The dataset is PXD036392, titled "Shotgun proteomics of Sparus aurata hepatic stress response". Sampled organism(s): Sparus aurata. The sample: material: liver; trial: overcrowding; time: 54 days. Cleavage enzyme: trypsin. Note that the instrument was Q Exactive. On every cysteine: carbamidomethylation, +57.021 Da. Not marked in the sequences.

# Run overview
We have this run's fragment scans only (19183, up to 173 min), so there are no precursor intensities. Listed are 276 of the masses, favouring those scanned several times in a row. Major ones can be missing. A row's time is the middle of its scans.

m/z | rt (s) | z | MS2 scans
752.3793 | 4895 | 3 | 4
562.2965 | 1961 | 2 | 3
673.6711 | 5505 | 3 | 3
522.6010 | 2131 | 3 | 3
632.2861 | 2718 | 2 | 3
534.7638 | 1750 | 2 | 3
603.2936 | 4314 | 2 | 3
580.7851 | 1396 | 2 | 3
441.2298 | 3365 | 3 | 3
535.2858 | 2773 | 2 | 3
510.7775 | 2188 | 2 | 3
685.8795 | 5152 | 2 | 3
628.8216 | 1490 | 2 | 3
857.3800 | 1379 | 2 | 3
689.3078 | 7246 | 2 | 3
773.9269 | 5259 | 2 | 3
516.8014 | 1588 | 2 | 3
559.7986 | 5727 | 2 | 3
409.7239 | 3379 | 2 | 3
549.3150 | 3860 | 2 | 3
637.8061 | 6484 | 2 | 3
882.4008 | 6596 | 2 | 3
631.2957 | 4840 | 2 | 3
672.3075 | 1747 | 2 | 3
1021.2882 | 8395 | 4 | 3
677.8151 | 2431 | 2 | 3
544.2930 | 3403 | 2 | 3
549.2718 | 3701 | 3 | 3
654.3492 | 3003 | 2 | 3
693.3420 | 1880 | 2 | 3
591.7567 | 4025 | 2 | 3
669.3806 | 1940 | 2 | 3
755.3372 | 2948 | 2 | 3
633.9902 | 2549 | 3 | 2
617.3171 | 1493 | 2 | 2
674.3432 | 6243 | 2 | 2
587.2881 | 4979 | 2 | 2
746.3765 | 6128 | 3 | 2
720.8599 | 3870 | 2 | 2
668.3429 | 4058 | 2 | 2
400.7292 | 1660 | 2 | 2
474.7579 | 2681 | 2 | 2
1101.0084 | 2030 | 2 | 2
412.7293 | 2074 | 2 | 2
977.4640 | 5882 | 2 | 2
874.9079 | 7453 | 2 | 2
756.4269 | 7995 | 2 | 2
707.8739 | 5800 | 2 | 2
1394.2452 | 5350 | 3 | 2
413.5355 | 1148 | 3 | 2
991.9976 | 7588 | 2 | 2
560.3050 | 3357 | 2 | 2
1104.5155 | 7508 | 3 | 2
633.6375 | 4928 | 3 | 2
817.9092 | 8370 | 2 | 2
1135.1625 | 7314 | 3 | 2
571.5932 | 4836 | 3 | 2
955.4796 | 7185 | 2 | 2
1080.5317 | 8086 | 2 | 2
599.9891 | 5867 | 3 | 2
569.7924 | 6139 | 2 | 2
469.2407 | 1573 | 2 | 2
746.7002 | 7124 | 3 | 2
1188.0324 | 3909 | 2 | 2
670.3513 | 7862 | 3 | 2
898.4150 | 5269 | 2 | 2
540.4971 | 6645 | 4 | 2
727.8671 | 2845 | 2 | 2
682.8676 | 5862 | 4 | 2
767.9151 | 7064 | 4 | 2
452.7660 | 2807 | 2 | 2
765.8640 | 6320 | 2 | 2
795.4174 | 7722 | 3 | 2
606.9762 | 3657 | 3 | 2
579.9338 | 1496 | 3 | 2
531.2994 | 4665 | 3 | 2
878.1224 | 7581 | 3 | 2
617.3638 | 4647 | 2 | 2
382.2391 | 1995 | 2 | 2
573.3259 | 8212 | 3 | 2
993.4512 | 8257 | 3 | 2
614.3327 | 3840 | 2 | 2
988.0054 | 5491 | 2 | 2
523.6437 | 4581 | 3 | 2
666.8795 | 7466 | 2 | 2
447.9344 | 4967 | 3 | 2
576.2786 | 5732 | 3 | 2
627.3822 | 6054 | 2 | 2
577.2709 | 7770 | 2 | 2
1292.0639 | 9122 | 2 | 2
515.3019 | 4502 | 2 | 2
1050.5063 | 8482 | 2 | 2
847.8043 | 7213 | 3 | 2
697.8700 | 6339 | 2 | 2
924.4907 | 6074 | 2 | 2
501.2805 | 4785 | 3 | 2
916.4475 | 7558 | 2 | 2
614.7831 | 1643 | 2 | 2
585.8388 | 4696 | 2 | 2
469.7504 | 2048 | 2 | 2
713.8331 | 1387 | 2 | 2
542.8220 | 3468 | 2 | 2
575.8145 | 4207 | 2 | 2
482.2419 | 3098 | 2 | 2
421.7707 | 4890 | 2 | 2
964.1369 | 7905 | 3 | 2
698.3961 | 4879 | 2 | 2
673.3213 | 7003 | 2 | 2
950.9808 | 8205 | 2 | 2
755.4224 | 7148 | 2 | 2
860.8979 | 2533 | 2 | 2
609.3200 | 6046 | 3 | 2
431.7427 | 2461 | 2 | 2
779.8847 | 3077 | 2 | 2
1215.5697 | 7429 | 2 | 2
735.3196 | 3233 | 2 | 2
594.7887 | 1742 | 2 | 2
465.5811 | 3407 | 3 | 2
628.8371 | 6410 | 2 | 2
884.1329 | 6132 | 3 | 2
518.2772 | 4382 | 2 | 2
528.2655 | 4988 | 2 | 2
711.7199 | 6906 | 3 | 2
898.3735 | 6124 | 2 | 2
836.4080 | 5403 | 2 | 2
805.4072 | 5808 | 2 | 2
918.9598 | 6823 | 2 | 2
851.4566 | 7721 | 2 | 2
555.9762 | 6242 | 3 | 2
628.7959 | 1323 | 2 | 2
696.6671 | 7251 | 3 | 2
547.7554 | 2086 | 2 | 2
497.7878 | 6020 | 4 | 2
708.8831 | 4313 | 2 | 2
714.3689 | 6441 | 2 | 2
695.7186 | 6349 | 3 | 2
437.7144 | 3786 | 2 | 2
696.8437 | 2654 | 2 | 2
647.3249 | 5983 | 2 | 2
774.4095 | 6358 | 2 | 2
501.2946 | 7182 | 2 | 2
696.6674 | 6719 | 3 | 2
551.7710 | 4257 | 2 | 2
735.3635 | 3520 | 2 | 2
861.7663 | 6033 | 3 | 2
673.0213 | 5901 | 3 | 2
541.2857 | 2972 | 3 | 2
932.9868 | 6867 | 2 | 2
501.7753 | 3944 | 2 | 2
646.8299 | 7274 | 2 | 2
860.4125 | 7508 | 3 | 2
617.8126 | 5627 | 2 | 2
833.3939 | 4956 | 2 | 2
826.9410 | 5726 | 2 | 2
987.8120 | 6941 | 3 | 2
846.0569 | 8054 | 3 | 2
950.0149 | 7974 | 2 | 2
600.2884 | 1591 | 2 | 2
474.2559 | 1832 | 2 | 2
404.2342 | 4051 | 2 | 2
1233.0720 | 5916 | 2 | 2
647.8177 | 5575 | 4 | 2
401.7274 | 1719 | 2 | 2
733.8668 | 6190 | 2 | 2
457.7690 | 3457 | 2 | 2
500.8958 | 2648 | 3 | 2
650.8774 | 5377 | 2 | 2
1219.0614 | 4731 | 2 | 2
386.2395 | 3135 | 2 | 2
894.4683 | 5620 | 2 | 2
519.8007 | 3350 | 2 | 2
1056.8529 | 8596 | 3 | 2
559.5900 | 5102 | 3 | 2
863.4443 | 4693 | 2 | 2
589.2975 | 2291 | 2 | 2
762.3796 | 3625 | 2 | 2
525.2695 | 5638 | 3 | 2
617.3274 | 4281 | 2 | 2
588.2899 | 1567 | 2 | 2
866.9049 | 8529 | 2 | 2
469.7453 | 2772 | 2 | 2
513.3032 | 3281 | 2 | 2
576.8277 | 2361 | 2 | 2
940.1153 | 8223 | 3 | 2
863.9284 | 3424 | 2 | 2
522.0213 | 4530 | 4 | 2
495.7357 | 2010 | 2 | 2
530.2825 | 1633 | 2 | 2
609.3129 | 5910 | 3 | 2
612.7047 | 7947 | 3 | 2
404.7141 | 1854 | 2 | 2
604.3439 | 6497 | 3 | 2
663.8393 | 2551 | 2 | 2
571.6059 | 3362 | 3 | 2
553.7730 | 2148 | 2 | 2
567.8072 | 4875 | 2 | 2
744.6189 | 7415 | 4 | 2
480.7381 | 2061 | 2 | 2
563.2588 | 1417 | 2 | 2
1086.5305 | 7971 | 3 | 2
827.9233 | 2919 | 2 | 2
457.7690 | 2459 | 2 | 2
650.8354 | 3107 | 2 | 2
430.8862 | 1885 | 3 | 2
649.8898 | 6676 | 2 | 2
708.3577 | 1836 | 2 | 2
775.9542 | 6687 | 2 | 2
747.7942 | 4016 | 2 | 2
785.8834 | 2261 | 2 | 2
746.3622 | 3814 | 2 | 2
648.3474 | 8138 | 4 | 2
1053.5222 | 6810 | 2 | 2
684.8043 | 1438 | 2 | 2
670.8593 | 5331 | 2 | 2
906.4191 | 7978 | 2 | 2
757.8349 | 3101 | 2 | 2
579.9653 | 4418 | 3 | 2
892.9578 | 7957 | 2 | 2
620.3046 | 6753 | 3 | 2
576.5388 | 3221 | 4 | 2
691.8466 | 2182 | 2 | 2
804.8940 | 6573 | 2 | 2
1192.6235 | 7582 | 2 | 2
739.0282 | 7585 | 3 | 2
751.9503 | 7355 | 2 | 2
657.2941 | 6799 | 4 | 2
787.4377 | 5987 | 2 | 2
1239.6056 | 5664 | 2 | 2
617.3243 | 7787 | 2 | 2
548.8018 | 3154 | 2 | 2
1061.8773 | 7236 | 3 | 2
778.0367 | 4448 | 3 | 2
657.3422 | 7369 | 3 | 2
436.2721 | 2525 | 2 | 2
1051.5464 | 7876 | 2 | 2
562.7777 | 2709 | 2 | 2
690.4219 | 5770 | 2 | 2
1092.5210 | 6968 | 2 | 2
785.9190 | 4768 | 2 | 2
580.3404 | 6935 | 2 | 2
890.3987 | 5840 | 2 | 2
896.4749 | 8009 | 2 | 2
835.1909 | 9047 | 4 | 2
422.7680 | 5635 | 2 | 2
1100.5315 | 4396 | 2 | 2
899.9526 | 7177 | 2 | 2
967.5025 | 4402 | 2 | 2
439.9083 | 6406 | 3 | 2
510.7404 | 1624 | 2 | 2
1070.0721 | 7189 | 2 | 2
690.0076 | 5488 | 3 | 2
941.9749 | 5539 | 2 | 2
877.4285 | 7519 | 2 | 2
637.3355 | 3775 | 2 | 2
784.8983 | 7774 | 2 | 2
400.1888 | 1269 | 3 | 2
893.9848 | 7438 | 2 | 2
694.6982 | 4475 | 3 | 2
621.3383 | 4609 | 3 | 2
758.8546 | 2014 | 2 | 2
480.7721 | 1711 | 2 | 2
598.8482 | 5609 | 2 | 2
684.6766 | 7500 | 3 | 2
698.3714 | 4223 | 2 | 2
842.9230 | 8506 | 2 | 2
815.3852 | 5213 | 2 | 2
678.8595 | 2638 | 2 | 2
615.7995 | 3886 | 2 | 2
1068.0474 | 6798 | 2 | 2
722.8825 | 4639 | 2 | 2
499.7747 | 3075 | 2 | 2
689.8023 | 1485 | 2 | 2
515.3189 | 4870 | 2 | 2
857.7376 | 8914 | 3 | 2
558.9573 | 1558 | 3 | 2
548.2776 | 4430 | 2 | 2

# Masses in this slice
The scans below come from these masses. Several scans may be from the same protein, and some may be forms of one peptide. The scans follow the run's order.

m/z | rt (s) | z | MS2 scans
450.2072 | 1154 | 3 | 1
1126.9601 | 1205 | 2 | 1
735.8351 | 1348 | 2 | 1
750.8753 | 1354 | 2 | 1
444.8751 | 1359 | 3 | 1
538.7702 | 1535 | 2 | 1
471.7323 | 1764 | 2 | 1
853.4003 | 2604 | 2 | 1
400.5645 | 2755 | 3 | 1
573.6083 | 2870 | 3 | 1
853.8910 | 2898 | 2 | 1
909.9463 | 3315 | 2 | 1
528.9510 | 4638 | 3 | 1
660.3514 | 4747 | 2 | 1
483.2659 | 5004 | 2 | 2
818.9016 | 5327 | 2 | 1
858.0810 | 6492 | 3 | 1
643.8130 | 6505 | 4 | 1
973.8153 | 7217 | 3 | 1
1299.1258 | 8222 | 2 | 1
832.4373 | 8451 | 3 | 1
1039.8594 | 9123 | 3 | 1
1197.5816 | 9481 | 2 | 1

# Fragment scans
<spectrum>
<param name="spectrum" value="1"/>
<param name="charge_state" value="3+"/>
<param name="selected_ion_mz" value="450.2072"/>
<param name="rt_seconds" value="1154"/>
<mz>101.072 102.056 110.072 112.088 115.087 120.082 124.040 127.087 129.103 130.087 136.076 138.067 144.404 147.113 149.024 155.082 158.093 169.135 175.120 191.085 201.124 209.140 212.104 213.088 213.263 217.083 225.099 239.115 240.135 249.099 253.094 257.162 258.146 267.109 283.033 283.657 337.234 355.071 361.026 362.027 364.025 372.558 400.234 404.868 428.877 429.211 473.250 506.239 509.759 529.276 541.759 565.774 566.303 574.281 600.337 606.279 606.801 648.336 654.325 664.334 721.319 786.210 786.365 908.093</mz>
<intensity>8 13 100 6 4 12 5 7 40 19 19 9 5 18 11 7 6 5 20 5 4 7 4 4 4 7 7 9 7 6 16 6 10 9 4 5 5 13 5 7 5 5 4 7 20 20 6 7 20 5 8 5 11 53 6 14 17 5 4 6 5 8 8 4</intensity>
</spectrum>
Peak labels: imm E (102.056), imm H (110.072), imm R-NH3 (112.088), imm F (120.082), y1-NH3 (158.093), y1 (175.120), a2 (239.115), b2-H2O (249.099), b2 (267.109), y4-CH4SO (400.234), precursor-CH4SO+++ (428.877), precursor-CH4SO+++ isotope (429.211), y8++ (506.239), y9-CH4SO++ (509.759), y5-CH4SO (529.276), y9++ (541.759), y10-CH4SO++ (574.281), y10++ (606.279)
Peptide candidates: {"HEAFRDEM[Oxidation]AAR": 0.90}

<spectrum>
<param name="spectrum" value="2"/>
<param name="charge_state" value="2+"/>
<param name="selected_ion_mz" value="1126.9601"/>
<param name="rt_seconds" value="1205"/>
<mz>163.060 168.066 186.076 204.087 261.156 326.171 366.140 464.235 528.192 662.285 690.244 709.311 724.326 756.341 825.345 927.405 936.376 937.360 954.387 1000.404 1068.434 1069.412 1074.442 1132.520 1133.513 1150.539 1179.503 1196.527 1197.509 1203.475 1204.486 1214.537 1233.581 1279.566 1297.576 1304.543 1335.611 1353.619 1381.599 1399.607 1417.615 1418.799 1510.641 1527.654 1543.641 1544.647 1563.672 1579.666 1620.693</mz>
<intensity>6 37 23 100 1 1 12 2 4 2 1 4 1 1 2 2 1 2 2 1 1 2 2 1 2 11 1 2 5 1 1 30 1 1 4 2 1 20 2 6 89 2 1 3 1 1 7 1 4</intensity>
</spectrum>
Peak labels: HexNAc-2H2O (168.066), HexNAc-H2O (186.076), HexNAc (204.087), y2 (261.156), b3-H2O (326.171), HexHexNAc (366.140), Hex2HexNAc (528.192), b6 (662.285), Y1++ (709.311), y6 (724.326), b7 (825.345), b8-H2O (936.376), b8-NH3 (937.360), b8 (954.387), y8 (1000.404), b9 (1068.434), Y0 (1214.537), Y1 (1417.615), Y1+Fuc (1563.672), Y2 (1620.693)
Peptide candidates: {"LTEM[Oxidation]GNYEN[Glycan:HexNAc2Hex3Fuc1]K": 0.90}

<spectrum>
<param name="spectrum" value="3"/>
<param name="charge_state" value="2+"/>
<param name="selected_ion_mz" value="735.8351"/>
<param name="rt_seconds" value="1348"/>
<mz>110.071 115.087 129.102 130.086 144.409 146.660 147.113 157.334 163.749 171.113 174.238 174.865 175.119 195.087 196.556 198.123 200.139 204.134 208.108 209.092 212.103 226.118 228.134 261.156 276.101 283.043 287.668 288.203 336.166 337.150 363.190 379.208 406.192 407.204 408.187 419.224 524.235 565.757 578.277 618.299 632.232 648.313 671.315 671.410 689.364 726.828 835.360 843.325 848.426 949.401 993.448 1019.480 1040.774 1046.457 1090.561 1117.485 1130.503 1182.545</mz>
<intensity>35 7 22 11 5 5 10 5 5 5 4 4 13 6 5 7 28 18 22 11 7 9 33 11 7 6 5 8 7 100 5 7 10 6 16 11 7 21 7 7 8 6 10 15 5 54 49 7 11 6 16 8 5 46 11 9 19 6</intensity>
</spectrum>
Peak labels: y1-H2O (129.102), y1-NH3 (130.086), y1 (147.113), a2 (198.123), y2 (204.134), b2-H2O (208.108), b2-NH3 (209.092), internal PN (212.103), b2 (226.118), b3-H2O (336.166), b3-NH3 (337.150), y4 (406.192), b4-H2O (407.204), b4-NH3 (408.187), y6 (578.277), b6-H2O (618.299), internal PCATSD (632.232), precursor-H2O++ (726.828), y8 (835.360), y9 (949.401), y10 (1046.457), y11 (1117.485)
Peptide candidates: {"QPQAPNPCATSDGK": 0.99}

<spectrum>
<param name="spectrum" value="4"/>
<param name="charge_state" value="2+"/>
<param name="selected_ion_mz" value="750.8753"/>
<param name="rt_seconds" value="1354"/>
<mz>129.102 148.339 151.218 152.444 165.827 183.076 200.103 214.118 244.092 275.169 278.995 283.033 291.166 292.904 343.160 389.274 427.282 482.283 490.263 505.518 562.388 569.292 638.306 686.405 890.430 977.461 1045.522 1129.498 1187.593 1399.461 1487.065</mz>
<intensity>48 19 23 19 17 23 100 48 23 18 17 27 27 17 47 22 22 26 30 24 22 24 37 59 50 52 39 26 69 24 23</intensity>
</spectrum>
Peak labels: y1-H2O (129.102), b2-NH3 (183.076), b2 (200.103), y3 (291.166), y5 (490.263), y9 (890.430), y10 (977.461), y12 (1187.593)
Peptide candidates: {"AQNPLSGQSQAQSGK": 0.90}

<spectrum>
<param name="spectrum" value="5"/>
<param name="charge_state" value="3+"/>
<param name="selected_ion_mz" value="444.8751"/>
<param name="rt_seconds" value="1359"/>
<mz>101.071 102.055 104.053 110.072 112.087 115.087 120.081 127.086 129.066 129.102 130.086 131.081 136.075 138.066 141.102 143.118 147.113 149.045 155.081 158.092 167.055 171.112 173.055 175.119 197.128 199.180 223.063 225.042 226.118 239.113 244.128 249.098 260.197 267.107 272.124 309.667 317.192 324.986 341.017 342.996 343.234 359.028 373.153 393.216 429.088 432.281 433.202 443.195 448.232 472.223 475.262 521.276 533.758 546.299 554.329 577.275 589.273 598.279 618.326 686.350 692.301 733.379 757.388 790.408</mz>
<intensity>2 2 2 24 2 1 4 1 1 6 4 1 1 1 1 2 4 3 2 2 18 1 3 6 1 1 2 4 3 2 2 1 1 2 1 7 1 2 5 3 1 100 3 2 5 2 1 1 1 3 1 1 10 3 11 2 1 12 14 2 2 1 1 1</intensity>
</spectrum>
Relative to scan 1, this peptide measures about 16.00 Da lighter. The peaks in common include that scan's b2 and y1. Shifted by that mass, divided by the ion's charge: that scan's y9++ to 533.758, y10++ to 598.279.
Peak labels: imm E (102.055), imm M (104.053), imm H (110.072), imm R-NH3 (112.087), imm F (120.081), y1-NH3 (158.092), y1 (175.119), a2 (239.113), b2-H2O (249.098), b2 (267.107), y3 (317.192), b7++ (443.195), y4 (448.232), y9++ (533.758), y5 (577.275), y10-H2O++ (589.273), y10++ (598.279), y6 (692.301)
Peptide candidates: {"HEAFRDEMAAR": 0.99}

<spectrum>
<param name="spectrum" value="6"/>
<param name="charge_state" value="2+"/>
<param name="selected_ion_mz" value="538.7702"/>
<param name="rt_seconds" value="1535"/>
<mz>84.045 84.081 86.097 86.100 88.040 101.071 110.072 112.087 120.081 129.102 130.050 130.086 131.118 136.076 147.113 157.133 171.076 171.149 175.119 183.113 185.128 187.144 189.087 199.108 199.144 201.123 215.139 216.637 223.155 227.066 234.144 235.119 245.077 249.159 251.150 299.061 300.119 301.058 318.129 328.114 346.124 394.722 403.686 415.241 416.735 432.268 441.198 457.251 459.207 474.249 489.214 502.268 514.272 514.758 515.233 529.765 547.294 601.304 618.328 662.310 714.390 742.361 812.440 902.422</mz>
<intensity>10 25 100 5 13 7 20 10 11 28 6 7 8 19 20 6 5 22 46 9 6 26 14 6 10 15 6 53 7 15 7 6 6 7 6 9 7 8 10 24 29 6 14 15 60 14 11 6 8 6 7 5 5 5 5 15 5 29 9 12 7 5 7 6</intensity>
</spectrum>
Peak labels: imm L/I (86.097), imm D (88.040), imm R-NH3 (112.087), b1 (130.050), internal IA-CO (157.133), y1 (175.119), internal IA (185.128), internal TI-CO (187.144), internal TI (215.139), b2-H2O (227.066), b2 (245.077), a3 (318.129), b3-H2O (328.114), b3 (346.124), y3-NH3 (415.241), y7++ (416.735), y3 (432.268), b4-H2O (441.198), b4 (459.207), y8++ (474.249), precursor-H2O++ (529.765), y4 (547.294), y5-NH3 (601.304), y5 (618.328), y6-NH3 (714.390), b8 (902.422)
Peptide candidates: {"[Acetyl]-SDTIADTRR": 0.99}

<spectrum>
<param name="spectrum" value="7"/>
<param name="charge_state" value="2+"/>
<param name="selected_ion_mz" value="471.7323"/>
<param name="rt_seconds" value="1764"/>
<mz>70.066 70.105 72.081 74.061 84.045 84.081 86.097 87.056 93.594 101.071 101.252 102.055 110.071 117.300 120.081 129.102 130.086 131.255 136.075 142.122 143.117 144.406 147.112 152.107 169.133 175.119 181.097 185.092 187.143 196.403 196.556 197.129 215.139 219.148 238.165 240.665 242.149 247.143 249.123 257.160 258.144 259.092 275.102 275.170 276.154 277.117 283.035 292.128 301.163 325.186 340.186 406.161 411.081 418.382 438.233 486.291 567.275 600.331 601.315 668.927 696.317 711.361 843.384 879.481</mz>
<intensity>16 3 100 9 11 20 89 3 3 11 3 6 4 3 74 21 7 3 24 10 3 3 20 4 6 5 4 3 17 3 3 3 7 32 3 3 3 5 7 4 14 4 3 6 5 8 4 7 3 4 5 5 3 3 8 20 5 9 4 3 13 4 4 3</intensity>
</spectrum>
Peak labels: imm V (72.081), imm E-H2O (84.045), imm K-NH3 (84.081), imm Q (101.071), imm E (102.055), imm F (120.081), y1-H2O (129.102), y1-NH3 (130.086), imm Y (136.075), y1 (147.112), a2 (219.148), b2 (247.143), internal FE-CO (249.123), y2-H2O (257.160), y2-NH3 (258.144), internal EE (259.092), y2 (275.170), internal FE (277.117), internal YQ (292.128), internal FEE (406.161), y3 (438.233), y4 (567.275), y5 (696.317), y6 (843.384)
Peptide candidates: {"VFEEYQK": 0.99}

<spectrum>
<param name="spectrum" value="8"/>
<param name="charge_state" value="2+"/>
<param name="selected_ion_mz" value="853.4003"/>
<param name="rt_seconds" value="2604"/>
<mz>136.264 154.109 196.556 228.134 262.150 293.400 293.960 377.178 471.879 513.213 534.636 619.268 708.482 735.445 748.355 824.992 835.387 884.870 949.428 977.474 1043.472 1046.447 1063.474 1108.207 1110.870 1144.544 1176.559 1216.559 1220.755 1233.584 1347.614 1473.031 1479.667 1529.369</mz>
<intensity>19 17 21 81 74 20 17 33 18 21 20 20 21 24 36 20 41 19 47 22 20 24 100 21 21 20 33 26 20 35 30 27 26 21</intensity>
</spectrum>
Peak labels: b2 (228.134), y2 (262.150), y3 (377.178), b5-NH3 (513.213), y7 (748.355), y8 (835.387), y9 (949.428), y10-NH3 (1046.447), y10 (1063.474), y11 (1176.559), y12-NH3 (1216.559), y12 (1233.584), y13 (1347.614)
Peptide candidates: {"INMNGINNSNGTVDSR": 0.99}

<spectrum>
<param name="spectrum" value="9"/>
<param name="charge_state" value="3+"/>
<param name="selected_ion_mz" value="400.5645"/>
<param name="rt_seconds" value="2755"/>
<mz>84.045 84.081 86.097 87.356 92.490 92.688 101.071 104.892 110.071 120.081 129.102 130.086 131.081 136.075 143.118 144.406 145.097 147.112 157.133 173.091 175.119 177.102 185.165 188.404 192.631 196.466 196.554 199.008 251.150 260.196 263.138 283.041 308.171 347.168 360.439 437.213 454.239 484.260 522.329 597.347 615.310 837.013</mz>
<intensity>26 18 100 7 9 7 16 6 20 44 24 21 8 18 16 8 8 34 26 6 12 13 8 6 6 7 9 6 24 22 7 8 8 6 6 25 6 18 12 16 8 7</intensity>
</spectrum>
Peak labels: imm E-H2O (84.045), imm K-NH3 (84.081), imm L/I (86.097), imm Q (101.071), imm H (110.071), y1-H2O (129.102), y1-NH3 (130.086), imm Y (136.075), y1 (147.112), b2 (251.150), y2 (260.196), internal YV (263.138), b3 (308.171), b4 (437.213), y4 (522.329)
Peptide candidates: {"IHGEIQYVIK": 0.99}

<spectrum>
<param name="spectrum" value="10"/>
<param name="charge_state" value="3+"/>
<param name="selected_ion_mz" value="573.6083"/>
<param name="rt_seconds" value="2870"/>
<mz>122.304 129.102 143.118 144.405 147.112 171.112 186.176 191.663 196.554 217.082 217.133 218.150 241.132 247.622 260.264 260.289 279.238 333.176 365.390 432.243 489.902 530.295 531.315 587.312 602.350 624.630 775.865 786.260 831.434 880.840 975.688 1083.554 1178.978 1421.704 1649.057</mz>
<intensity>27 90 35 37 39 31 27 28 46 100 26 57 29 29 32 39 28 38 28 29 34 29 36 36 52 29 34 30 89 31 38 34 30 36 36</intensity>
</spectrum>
Peak labels: y1-H2O (129.102), y1 (147.112), a2 (217.082), y2 (218.150), y3 (333.176), y4 (432.243), y5 (531.315), y6 (602.350)
Peptide candidates: {"DESDKVDEAQAVVDAK": 0.90}

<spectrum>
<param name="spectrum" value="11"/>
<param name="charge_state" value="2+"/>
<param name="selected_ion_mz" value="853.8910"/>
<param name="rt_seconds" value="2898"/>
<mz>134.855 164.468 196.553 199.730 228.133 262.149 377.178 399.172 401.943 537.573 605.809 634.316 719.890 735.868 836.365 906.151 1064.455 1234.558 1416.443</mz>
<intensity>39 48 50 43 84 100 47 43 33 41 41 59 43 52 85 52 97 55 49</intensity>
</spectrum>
Compared with scan 8, the neutral mass is about 0.98 Da heavier. The peaks in common include scan 8's b2, y2 and y3. Shifted by that mass: that scan's y8 to 836.365, y10 to 1064.455, y12 to 1234.558.
Peak labels: b2 (228.133), y2 (262.149), y3 (377.178), y6 (634.316), y8 (836.365), y10 (1064.455), y12 (1234.558)
Peptide candidates: {"INMNGINNSN[Deamidated]GTVDSR": 0.90}

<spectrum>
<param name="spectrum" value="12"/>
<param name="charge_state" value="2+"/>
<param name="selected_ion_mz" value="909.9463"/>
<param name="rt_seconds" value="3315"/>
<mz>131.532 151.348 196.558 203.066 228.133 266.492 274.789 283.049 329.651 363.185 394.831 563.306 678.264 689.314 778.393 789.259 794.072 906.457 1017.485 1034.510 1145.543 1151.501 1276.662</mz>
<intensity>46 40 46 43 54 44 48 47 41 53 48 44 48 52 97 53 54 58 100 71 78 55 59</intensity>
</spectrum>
Peak labels: b2 (203.066), internal LN (228.133), y3 (363.185), y5 (563.306), y7 (778.393), y8 (906.457), y9-NH3 (1017.485), y9 (1034.510), y10-NH3 (1145.543)
Peptide candidates: {"SDLNNLQQQSQSLSEK": 0.90}

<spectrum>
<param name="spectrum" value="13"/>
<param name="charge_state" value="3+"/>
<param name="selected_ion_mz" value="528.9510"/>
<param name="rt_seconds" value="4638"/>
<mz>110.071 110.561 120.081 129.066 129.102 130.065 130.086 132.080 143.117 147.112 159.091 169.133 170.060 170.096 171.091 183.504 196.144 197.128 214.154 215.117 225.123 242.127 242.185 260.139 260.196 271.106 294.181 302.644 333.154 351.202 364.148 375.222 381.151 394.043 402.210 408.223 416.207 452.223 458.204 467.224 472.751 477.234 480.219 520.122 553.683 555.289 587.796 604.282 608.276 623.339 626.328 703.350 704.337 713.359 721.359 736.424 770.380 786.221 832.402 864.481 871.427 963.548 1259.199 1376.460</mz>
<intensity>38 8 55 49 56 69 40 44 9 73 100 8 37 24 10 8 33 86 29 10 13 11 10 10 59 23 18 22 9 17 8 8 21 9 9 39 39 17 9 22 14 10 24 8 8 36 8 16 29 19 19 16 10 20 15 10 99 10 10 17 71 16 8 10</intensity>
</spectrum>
Peak labels: imm H (110.071), imm F (120.081), y1-H2O (129.102), y1-NH3 (130.086), y1 (147.112), a2 (214.154), b2-NH3 (225.123), y2-H2O (242.185), y2 (260.196), b6-H2O++ (302.644), internal FTD (364.148), y3 (375.222), internal GADH (381.151), b8-H2O++ (416.207), b5-H2O (467.224), b9-H2O++ (472.751), internal IFTD (477.234), internal DHVQ (480.219), b10++ (555.289), b6-H2O (604.282), y5 (623.339), b7-H2O (703.350), b7-NH3 (704.337), b7 (721.359), y6 (736.424), y7 (864.481), y8 (963.548)
Peptide candidates: {"QIGADHVQIFTDIK": 0.99}

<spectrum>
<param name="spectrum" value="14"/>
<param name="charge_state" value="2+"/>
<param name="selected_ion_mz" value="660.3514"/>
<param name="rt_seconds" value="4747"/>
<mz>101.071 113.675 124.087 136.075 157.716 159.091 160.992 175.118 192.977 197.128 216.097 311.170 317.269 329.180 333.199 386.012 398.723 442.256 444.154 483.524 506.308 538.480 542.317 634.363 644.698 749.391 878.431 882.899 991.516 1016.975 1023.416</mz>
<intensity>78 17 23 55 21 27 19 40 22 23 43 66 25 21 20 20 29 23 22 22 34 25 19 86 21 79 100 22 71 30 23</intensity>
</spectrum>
Peak labels: imm Q (101.071), y1 (175.118), internal SQ (216.097), b3-H2O (311.170), b3 (329.180), y4 (506.308), y6 (634.363), y7 (749.391), y8 (878.431), y9 (991.516)
Peptide candidates: {"ISQIEDGAFLAR": 0.99}

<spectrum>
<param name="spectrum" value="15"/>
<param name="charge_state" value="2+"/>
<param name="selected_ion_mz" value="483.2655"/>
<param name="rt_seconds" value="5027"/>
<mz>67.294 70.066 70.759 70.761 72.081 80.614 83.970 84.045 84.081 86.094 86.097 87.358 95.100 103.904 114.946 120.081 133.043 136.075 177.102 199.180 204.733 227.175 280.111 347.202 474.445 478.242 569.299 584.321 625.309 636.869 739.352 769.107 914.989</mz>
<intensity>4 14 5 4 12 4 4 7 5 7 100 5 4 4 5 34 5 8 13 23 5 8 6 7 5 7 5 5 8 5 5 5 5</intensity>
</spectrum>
Peak labels: imm L/I (86.097), imm F (120.081), a2 (199.180), b2 (227.175), y3 (347.202), y4 (478.242), y5 (625.309), y6 (739.352)
Peptide candidates: {"LLNFMTAR": 0.99}

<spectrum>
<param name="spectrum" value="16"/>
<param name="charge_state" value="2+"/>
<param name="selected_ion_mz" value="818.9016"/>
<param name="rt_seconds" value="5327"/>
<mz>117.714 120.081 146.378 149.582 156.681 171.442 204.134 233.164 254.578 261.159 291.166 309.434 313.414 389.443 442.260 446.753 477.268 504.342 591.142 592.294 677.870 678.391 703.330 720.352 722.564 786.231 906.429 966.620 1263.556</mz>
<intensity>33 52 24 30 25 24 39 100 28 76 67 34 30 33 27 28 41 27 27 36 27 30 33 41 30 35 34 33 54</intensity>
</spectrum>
Peak labels: imm F (120.081), y2 (204.134), a2 (233.164), b2 (261.159), y3 (291.166), y5 (477.268), y6 (592.294), y7-NH3 (703.330), y7 (720.352), y8 (906.429), y11 (1263.556)
Peptide candidates: {"IFINNEWQDSVSGK": 0.99}

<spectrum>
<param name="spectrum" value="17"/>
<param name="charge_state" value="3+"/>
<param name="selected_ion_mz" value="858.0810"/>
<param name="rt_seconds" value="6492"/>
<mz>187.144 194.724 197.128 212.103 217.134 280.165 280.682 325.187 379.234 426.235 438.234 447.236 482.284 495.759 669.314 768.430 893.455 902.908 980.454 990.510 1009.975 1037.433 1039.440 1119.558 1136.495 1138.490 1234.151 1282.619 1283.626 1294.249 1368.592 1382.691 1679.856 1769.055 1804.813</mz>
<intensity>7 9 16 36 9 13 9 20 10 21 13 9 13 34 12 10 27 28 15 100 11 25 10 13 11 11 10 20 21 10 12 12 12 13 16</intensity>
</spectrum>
Peak labels: internal PNL (325.187), b4 (426.235), y3 (438.234), internal PFTWH (669.314), b7 (768.430), b15-H2O++ (893.455), y14++ (902.908), y16++ (1009.975), y8 (1037.433), y9 (1136.495), y14 (1804.813)
Peptide candidates: {"TPNLQTIPFTWHVMHSEDYQK": 0.90}
Further peaks fit a co-eluting peptide: VSDTTFAGIPVTVYEPPAGGEGHLR (3+, m/z 857.43): y4 (482.284), y10 (990.510), y11 (1119.558), y12 (1282.619)

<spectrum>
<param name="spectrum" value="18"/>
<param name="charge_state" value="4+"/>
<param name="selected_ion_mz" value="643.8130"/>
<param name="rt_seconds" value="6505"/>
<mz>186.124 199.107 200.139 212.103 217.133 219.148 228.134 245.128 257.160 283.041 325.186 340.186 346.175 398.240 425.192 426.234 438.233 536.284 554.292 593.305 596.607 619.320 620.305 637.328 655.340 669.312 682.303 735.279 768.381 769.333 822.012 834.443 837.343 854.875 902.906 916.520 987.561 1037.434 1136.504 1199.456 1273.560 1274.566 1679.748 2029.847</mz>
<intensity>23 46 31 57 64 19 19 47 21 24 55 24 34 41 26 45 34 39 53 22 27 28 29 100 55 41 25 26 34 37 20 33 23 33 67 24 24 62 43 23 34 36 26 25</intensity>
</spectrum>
The same neutral mass as scan 17, in a different charge state and at about the same time. The peaks in common include scan 17's b4, y3, y8, y9 and y14++.
Peak labels: b2 (199.107), internal NL-CO (200.139), internal PN (212.103), internal PF-CO (217.133), internal NL (228.134), internal PF (245.128), y2-H2O (257.160), internal PNL (325.186), internal PFT (346.175), a4 (398.240), y10+++ (425.192), b4 (426.234), y3 (438.233), b5-H2O (536.284), b5 (554.292), b6-H2O (637.328), b6 (655.340), internal PFTWH (669.312), y5 (682.303), internal PFTWHV (768.381), y6 (769.333), y14++ (902.906), y8 (1037.434), y9 (1136.504), y10 (1273.560), y10 isotope (1274.566)
Peptide candidates: {"TPNLQTIPFTWHVMHSEDYQK": 0.99}

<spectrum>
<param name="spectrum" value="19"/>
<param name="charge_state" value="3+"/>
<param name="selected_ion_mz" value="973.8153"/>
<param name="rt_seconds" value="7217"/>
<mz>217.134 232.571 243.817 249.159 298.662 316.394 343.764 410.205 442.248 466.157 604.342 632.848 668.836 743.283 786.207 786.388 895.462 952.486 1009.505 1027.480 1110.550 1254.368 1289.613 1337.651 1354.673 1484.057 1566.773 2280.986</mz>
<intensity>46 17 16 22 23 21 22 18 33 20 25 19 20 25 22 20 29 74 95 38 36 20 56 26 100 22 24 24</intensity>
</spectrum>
Peak labels: a2 (249.159), y6 (604.342), y14-H2O++ (668.836), b8 (786.388), y9 (895.462), y10 (952.486), y11 (1009.505), b11 (1027.480), y12 (1110.550), y14-NH3 (1337.651), y14 (1354.673)
Peptide candidates: {"YIPGSGPNPSGPVGVADPFTGGGAYSSAALR": 0.90}

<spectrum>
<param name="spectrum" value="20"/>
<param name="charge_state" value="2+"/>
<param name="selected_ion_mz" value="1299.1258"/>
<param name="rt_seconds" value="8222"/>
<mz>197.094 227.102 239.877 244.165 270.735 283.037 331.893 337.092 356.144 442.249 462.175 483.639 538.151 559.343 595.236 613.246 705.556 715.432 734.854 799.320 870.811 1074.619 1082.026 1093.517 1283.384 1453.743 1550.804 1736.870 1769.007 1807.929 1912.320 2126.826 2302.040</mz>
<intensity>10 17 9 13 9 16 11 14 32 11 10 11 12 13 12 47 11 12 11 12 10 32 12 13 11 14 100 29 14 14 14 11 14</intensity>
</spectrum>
Peak labels: internal PE (227.102), y2 (244.165), internal PEE (356.144), y5 (559.343), internal PEEAGE (613.246), y7 (715.432), y10 (1074.619), y20++ (1082.026), y13 (1453.743), y14 (1550.804), y16 (1736.870)
Peptide candidates: {"FTWPEEAGEPDYTPVYGVTLTPK": 0.90}

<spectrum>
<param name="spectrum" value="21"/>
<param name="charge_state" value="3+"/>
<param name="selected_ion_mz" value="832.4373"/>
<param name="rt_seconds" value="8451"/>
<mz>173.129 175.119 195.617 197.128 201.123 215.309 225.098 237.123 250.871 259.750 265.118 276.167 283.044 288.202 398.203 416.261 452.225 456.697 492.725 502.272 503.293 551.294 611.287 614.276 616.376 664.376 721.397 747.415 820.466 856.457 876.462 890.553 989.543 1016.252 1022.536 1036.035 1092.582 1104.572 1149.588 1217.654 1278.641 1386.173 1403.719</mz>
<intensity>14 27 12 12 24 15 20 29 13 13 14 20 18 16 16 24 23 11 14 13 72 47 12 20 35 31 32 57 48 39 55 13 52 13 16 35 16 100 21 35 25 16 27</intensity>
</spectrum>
Peak labels: internal LS-CO (173.129), y1 (175.119), internal LS (201.123), b2 (225.098), y2 (288.202), y3 (416.261), b4 (452.225), b11-H2O++ (502.272), y4 (503.293), b5 (551.294), y5 (616.376), b6 (664.376), b7 (721.397), y6 (747.415), b8 (820.466), y7 (876.462), y8 (989.543), y20++ (1022.536), b12 (1092.582), y9 (1104.572), y10 (1217.654), b14 (1278.641), y12 (1403.719)
Peptide candidates: {"SHLNVIGVGSGAGEIDLEMLSQLR": 0.99}

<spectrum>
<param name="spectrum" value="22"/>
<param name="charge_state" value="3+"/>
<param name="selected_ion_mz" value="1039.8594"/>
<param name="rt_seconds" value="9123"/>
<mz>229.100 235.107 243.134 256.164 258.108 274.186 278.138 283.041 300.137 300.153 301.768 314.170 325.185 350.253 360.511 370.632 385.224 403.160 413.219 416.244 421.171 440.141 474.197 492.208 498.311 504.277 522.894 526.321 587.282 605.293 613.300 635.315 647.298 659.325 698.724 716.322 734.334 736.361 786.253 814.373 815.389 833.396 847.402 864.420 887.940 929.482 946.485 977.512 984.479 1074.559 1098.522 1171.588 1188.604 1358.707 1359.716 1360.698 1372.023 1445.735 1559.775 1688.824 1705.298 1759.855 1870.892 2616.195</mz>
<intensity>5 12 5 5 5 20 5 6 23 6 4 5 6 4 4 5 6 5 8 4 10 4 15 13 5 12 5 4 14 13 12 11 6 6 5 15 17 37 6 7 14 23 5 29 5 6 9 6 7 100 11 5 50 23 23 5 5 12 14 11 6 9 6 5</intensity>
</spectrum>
Peak labels: internal PM (229.100), b2 (235.107), internal LE (243.134), internal ALA (256.164), internal ADA (258.108), y2 (274.186), internal PMA (300.137), internal DAL (300.153), internal ALE (314.170), internal LNP (325.185), b4-H2O (403.160), internal IPMA (413.219), b4 (421.171), b5-H2O (474.197), b5 (492.208), y4 (504.277), b6-H2O (587.282), b6 (605.293), internal PMALAE (613.300), y5 (635.315), b7-H2O (716.322), b7 (734.334), y6 (736.361), b8-H2O (815.389), b8 (833.396), y7-NH3 (847.402), y7 (864.420), b9 (946.485), y8 (977.512), y9 (1074.559), y10-NH3 (1171.588), y10 (1188.604), b13 (1358.707), b13 isotope (1359.716), y13 (1445.735), y14 (1559.775), y15 (1688.824), b17 (1759.855)
Peptide candidates: {"SFADALEVIPMALAENSGLNPIQTMTEVR": 0.99}

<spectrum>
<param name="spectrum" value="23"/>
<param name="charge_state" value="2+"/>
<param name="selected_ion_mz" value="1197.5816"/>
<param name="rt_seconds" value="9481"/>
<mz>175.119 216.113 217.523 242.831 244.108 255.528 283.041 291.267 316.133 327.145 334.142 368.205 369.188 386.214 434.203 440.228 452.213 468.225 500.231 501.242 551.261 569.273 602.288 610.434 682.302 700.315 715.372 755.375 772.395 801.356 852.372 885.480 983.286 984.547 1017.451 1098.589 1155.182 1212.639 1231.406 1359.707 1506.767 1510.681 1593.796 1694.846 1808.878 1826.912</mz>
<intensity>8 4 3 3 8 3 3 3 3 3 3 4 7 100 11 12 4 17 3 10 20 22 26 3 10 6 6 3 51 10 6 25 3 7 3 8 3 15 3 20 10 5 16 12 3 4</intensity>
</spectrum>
Peak labels: y1 (175.119), internal GW-CO (216.113), internal GW (244.108), internal TMT-H2O (316.133), internal TMT (334.142), y3-H2O (368.205), y3-NH3 (369.188), y3 (386.214), a4 (440.228), b4 (468.225), y4 (501.242), b5-H2O (551.261), b5 (569.273), y5 (602.288), b6-H2O (682.302), b6 (700.315), y6 (715.372), y7-NH3 (755.375), y7 (772.395), b7 (801.356), y8 (885.480), y9 (984.547), b9-H2O (1017.451), y10 (1098.589), y11 (1212.639), y12 (1359.707), y13 (1506.767), y14 (1593.796), y15 (1694.846), y16-NH3 (1808.878)
Peptide candidates: {"[Gln->pyro-Glu]-QLGWTMTSFFNNVIGITDPNR": 0.99}

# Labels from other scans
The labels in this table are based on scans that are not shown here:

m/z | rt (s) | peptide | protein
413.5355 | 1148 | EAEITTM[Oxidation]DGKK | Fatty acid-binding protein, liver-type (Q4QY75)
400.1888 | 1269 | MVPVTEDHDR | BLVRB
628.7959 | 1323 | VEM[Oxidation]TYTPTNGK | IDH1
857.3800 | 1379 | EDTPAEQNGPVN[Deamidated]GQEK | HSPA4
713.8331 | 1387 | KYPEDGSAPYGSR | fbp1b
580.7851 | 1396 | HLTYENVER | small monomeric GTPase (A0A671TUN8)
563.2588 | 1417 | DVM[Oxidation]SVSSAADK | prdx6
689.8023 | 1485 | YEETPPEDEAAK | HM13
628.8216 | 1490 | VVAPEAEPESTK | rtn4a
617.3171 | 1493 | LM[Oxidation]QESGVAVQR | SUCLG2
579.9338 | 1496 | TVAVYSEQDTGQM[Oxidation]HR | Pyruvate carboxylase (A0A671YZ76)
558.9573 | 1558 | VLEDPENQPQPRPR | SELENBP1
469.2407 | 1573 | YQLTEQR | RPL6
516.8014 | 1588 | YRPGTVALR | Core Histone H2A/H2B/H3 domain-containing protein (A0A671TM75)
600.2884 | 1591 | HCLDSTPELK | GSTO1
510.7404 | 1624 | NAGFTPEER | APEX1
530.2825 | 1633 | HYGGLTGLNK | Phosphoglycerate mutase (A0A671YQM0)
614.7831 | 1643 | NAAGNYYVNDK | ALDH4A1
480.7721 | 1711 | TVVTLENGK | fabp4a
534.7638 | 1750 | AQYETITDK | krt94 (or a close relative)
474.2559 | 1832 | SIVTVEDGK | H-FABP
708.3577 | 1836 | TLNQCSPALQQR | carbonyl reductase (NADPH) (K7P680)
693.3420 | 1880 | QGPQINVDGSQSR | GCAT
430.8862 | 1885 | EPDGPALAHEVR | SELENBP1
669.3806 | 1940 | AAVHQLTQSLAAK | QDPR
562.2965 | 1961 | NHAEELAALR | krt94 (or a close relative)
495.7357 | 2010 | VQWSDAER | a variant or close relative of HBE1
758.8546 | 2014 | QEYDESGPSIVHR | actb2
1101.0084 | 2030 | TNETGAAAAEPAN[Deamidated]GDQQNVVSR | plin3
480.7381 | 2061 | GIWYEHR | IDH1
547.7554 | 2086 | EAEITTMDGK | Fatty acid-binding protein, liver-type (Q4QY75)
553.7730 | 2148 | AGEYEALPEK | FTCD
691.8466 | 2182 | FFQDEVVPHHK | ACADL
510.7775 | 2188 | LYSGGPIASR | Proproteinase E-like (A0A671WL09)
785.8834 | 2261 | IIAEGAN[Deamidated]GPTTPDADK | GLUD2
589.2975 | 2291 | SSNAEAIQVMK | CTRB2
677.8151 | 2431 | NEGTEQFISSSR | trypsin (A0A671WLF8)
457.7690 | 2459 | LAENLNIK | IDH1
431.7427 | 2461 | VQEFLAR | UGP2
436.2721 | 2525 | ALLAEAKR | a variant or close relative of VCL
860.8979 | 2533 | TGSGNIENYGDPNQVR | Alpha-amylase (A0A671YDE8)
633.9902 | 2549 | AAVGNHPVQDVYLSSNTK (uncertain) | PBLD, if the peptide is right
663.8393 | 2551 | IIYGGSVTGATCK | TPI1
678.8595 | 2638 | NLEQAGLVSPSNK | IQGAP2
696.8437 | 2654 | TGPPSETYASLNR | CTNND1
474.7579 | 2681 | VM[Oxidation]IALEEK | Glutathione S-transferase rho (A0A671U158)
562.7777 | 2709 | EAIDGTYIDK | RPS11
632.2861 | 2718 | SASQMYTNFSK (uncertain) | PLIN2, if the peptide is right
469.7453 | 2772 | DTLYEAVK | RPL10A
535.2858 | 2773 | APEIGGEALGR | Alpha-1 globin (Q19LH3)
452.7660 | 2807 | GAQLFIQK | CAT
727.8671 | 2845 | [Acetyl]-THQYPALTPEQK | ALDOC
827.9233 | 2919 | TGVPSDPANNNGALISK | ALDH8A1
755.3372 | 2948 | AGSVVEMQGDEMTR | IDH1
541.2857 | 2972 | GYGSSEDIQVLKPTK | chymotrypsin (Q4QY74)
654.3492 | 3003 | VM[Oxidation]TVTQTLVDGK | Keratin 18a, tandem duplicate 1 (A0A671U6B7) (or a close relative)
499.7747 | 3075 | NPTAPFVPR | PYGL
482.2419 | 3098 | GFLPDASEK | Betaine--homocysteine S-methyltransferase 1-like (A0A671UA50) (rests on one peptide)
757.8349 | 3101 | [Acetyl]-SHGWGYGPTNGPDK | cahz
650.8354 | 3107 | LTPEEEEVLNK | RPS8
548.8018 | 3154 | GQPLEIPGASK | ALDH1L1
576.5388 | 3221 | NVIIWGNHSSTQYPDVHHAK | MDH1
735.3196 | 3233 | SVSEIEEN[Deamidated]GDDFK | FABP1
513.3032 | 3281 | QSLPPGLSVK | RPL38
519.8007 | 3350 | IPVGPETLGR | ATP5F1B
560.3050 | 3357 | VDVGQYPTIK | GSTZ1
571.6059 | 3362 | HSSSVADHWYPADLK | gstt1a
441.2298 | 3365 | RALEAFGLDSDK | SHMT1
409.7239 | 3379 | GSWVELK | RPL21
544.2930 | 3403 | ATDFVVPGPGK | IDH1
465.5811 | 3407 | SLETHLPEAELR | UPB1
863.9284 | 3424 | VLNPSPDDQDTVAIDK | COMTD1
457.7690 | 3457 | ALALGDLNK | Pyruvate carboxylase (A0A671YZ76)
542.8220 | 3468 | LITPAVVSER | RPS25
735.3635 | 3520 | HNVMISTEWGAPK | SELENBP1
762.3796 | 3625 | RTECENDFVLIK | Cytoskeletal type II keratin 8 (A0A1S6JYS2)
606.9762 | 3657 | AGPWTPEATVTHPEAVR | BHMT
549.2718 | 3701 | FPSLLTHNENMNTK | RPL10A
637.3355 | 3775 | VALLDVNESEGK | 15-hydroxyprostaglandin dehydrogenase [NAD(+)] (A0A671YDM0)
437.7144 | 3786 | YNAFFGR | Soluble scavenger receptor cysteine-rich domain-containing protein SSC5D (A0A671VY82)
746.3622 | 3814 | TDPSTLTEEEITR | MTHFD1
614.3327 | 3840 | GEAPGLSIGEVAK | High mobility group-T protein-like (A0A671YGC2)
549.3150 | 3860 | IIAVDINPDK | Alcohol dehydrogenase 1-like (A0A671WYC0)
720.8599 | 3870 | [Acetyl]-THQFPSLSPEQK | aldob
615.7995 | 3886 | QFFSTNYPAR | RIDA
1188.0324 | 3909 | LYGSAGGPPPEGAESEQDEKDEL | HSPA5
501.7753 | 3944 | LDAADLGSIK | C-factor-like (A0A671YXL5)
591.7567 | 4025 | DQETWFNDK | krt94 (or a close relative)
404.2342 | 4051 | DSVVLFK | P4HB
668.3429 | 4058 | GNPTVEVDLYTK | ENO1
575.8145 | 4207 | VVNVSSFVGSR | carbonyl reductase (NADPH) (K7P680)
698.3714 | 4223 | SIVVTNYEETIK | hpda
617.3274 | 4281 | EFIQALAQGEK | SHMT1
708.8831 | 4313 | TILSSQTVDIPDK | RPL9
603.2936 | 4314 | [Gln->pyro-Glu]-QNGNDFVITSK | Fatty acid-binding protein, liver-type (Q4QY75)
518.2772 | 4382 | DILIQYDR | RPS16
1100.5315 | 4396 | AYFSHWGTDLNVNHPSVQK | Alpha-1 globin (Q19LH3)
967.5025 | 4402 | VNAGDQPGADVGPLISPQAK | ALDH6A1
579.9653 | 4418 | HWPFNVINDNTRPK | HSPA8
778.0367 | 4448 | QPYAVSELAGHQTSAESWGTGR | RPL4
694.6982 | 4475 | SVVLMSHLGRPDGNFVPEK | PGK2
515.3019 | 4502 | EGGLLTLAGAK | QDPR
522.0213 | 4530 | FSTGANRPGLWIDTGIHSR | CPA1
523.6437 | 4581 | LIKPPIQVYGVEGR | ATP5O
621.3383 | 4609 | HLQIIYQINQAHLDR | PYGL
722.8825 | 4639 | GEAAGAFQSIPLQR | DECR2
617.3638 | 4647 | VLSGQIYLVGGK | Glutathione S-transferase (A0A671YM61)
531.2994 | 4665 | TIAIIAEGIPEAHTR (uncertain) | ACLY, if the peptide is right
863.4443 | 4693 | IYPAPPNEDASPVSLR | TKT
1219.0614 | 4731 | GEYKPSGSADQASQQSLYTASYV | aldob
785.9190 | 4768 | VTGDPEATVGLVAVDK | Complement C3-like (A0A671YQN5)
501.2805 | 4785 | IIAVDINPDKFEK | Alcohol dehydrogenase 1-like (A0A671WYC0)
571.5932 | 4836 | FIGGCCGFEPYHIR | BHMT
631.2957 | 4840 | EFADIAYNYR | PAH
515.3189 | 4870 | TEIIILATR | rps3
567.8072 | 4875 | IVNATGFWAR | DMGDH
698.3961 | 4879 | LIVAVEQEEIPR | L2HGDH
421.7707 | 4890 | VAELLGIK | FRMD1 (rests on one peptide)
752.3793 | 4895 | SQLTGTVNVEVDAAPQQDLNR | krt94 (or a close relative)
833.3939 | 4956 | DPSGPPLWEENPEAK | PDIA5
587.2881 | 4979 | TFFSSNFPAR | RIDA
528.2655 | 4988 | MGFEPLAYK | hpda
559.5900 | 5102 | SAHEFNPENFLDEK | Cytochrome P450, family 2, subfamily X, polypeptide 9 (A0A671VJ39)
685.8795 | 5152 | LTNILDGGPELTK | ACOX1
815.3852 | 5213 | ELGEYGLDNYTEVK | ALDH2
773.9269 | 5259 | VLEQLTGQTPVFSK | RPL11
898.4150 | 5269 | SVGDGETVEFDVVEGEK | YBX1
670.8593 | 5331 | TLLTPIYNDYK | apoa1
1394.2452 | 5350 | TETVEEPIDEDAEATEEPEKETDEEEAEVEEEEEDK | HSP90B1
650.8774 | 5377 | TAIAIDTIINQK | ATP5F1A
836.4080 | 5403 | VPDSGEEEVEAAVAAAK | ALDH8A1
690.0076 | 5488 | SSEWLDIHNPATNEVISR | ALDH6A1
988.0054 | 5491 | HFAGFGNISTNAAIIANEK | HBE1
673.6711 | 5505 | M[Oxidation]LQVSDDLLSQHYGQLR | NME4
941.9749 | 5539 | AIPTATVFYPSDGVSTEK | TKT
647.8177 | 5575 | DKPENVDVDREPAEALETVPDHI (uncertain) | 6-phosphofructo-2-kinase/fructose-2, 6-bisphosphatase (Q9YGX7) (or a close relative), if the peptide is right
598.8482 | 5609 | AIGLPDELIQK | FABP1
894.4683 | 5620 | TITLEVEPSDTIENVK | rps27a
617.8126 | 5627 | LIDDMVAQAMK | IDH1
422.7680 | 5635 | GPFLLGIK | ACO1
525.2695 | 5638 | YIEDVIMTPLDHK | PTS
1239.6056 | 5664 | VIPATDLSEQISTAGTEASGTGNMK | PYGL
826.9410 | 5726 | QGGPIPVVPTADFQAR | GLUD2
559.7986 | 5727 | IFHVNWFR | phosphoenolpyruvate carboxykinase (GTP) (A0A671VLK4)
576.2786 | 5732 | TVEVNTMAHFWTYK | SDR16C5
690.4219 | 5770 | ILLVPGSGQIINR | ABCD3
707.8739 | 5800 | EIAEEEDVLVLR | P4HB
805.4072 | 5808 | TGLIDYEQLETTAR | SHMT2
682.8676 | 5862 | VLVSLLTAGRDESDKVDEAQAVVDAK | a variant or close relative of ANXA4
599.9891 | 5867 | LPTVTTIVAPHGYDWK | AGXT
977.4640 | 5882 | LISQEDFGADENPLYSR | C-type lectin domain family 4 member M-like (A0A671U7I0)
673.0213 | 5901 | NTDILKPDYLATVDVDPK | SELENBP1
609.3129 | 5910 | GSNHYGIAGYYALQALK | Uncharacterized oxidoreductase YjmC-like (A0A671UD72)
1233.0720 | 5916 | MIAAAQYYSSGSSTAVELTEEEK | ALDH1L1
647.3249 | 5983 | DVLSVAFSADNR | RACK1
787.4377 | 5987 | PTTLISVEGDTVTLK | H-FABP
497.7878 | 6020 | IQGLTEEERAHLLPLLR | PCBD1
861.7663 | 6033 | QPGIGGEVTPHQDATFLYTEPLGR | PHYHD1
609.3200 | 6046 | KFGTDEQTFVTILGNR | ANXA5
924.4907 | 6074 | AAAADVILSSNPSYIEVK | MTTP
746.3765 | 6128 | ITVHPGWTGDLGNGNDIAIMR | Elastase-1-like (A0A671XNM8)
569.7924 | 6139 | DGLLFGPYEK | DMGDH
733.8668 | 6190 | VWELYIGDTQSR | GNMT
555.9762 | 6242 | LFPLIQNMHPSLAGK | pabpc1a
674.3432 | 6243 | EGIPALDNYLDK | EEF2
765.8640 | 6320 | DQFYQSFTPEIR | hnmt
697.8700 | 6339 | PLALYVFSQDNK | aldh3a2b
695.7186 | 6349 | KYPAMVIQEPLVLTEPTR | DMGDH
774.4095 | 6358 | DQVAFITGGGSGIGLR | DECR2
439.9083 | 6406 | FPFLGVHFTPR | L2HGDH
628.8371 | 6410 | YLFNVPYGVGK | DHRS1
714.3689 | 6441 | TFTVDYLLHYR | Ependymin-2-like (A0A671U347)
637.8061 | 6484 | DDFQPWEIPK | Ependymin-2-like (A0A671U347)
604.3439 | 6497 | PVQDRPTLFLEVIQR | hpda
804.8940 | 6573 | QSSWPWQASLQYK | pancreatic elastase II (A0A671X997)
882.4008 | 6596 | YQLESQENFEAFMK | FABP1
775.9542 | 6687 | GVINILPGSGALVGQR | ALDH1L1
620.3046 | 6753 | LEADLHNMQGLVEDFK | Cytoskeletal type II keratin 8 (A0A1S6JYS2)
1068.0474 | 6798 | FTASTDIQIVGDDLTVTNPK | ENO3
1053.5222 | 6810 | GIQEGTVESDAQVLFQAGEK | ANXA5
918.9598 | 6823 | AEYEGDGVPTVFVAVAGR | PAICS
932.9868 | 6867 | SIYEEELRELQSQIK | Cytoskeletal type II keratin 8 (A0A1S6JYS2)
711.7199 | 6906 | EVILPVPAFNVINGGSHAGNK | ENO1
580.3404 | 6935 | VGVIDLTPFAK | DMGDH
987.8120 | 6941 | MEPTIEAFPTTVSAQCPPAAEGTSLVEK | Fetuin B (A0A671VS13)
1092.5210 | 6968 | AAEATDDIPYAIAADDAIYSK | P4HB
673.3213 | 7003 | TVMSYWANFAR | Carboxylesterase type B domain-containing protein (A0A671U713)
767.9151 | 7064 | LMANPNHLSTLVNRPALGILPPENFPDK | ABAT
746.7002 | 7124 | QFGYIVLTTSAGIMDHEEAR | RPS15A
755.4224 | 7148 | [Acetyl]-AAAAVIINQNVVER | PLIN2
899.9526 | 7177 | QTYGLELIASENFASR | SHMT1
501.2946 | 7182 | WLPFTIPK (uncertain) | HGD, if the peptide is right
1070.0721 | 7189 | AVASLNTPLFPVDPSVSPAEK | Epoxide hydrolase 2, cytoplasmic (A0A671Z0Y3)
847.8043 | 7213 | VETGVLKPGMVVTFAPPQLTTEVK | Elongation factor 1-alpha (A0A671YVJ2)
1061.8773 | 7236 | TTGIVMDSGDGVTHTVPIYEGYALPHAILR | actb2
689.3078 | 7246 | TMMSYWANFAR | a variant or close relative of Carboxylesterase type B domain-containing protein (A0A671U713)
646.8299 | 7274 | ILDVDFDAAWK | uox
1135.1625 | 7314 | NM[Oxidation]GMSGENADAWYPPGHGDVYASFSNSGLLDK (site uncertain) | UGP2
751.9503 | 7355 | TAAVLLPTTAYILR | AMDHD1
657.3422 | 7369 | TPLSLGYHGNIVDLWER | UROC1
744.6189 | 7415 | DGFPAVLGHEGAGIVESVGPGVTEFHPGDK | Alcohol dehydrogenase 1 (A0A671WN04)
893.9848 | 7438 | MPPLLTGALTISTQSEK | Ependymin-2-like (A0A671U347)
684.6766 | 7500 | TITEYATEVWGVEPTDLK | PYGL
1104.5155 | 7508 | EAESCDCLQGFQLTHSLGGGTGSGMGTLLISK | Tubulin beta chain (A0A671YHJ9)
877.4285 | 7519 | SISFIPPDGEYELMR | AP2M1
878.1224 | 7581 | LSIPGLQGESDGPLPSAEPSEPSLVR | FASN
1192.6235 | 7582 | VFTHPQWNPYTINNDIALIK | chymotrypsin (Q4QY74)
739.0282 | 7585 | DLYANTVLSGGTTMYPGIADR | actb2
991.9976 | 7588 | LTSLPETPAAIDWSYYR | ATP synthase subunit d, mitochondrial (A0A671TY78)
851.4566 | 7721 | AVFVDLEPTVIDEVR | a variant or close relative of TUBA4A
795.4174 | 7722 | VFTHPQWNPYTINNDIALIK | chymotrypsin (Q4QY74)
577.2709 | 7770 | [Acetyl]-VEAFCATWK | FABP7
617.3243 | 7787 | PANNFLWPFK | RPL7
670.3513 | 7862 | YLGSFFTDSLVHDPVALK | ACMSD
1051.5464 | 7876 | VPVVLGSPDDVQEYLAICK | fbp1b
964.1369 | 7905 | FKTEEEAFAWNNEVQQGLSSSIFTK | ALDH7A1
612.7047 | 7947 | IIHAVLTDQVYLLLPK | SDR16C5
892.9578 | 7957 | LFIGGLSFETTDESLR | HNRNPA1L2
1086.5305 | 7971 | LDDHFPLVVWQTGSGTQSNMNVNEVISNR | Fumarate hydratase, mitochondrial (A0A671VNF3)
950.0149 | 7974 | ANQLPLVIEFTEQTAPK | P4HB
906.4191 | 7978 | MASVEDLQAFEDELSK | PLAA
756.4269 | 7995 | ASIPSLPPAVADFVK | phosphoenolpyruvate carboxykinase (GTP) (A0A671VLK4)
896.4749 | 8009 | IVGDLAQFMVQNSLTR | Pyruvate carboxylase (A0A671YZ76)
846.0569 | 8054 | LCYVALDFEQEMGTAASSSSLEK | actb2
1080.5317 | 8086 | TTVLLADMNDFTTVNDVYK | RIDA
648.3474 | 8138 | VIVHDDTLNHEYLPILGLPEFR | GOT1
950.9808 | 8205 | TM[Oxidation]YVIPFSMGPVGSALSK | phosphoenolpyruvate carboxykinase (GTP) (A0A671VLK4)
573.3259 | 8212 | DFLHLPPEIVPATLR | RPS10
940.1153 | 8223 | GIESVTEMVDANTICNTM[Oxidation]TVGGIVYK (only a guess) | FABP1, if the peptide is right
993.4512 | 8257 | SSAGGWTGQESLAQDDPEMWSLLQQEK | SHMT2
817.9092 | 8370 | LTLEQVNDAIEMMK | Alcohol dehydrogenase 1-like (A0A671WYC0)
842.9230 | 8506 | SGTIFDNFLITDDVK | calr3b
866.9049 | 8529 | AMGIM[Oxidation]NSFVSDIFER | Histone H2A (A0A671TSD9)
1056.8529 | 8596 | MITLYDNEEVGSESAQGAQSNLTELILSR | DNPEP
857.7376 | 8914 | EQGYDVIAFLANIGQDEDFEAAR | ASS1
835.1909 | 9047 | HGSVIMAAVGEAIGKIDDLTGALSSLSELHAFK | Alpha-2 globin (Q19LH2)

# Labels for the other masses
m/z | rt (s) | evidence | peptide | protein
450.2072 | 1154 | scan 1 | HEAFRDEM[Oxidation]AAR | SPTBN2
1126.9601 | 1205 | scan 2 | LTEM[Oxidation]GNYEN[Glycan:HexNAc2Hex3Fuc1]K | Ependymin-2-like (A0A671U347)
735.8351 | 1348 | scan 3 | QPQAPNPCATSDGK | LRP1
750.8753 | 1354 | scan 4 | AQNPLSGQSQAQSGK | XRN1
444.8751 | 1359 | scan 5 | HEAFRDEMAAR | SPTBN2
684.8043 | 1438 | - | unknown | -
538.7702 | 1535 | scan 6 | [Acetyl]-SDTIADTRR | SNX3
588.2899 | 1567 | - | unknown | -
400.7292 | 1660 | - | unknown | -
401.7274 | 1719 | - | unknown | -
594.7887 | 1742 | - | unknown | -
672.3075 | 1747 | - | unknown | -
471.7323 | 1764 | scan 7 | VFEEYQK | ANXA4
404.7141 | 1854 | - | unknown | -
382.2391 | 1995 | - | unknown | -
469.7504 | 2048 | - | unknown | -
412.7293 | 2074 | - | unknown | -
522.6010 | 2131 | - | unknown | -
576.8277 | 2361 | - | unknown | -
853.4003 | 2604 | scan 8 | INMNGINNSNGTVDSR | UBE2V2
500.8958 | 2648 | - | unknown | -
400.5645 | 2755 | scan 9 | IHGEIQYVIK | Cytochrome P450 2F2-like (A0A671VJE1)
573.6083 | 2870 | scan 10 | DESDKVDEAQAVVDAK | a variant or close relative of ANXA4
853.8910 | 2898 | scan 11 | INMNGINNSN[Deamidated]GTVDSR | UBE2V2
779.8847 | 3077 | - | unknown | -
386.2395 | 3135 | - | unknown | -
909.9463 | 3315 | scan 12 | SDLNNLQQQSQSLSEK | EEA1
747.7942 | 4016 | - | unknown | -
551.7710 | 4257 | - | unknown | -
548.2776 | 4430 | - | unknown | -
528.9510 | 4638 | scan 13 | QIGADHVQIFTDIK | Zgc:162297 (A0A671U2T2)
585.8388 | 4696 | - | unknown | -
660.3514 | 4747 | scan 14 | ISQIEDGAFLAR | ERLIN2
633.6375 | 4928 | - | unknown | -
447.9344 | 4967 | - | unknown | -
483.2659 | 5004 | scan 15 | LLNFMTAR | hnmt
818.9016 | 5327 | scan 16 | IFINNEWQDSVSGK | ALDH1A2
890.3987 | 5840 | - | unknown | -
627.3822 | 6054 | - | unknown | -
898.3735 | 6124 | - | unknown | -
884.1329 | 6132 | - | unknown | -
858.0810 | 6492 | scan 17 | TPNLQTIPFTWHVMHSEDYQK | hnmt
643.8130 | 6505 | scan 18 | TPNLQTIPFTWHVMHSEDYQK | hnmt
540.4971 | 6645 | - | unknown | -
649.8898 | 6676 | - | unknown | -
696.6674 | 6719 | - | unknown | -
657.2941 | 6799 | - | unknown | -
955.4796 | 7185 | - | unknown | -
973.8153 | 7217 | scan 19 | YIPGSGPNPSGPVGVADPFTGGGAYSSAALR | PLAA
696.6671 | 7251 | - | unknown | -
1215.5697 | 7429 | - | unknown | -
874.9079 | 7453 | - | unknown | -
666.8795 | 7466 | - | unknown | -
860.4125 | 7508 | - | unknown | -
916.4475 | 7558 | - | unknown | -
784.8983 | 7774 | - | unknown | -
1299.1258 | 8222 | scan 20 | FTWPEEAGEPDYTPVYGVTLTPK | Cytochrome P450 2F2-like (A0A671VJE1)
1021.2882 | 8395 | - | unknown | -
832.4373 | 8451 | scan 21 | SHLNVIGVGSGAGEIDLEMLSQLR | hnmt
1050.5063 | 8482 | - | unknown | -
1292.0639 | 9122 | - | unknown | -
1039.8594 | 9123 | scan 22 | SFADALEVIPMALAENSGLNPIQTMTEVR | CCT5
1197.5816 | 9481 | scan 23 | [Gln->pyro-Glu]-QLGWTMTSFFNNVIGITDPNR | Ependymin-2-like (A0A671U347)

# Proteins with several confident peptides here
- Scans 2 and 23: 2 peptides of Ependymin-2-like (LOC115590600, A0A671U347). These scans cover residues 58-67 and 162-182 of its 213 residues.
- Scans 7 and 10: 2 peptides of Annexin (ANXA4, A0A671WMU2) or of its close relatives.
- Scans 9 and 20: 2 peptides of Cytochrome P450 2F2-like (LOC115585903, A0A671VJE1). These scans cover residues 142-151 and 454-476 of its 488 residues.
- Scans 15, 17, 18 and 21: 3 peptides of Histamine N-methyltransferase (hnmt, A0A671XNE4). These scans cover residues 52-75, 353-373 and 488-495 of its 539 residues.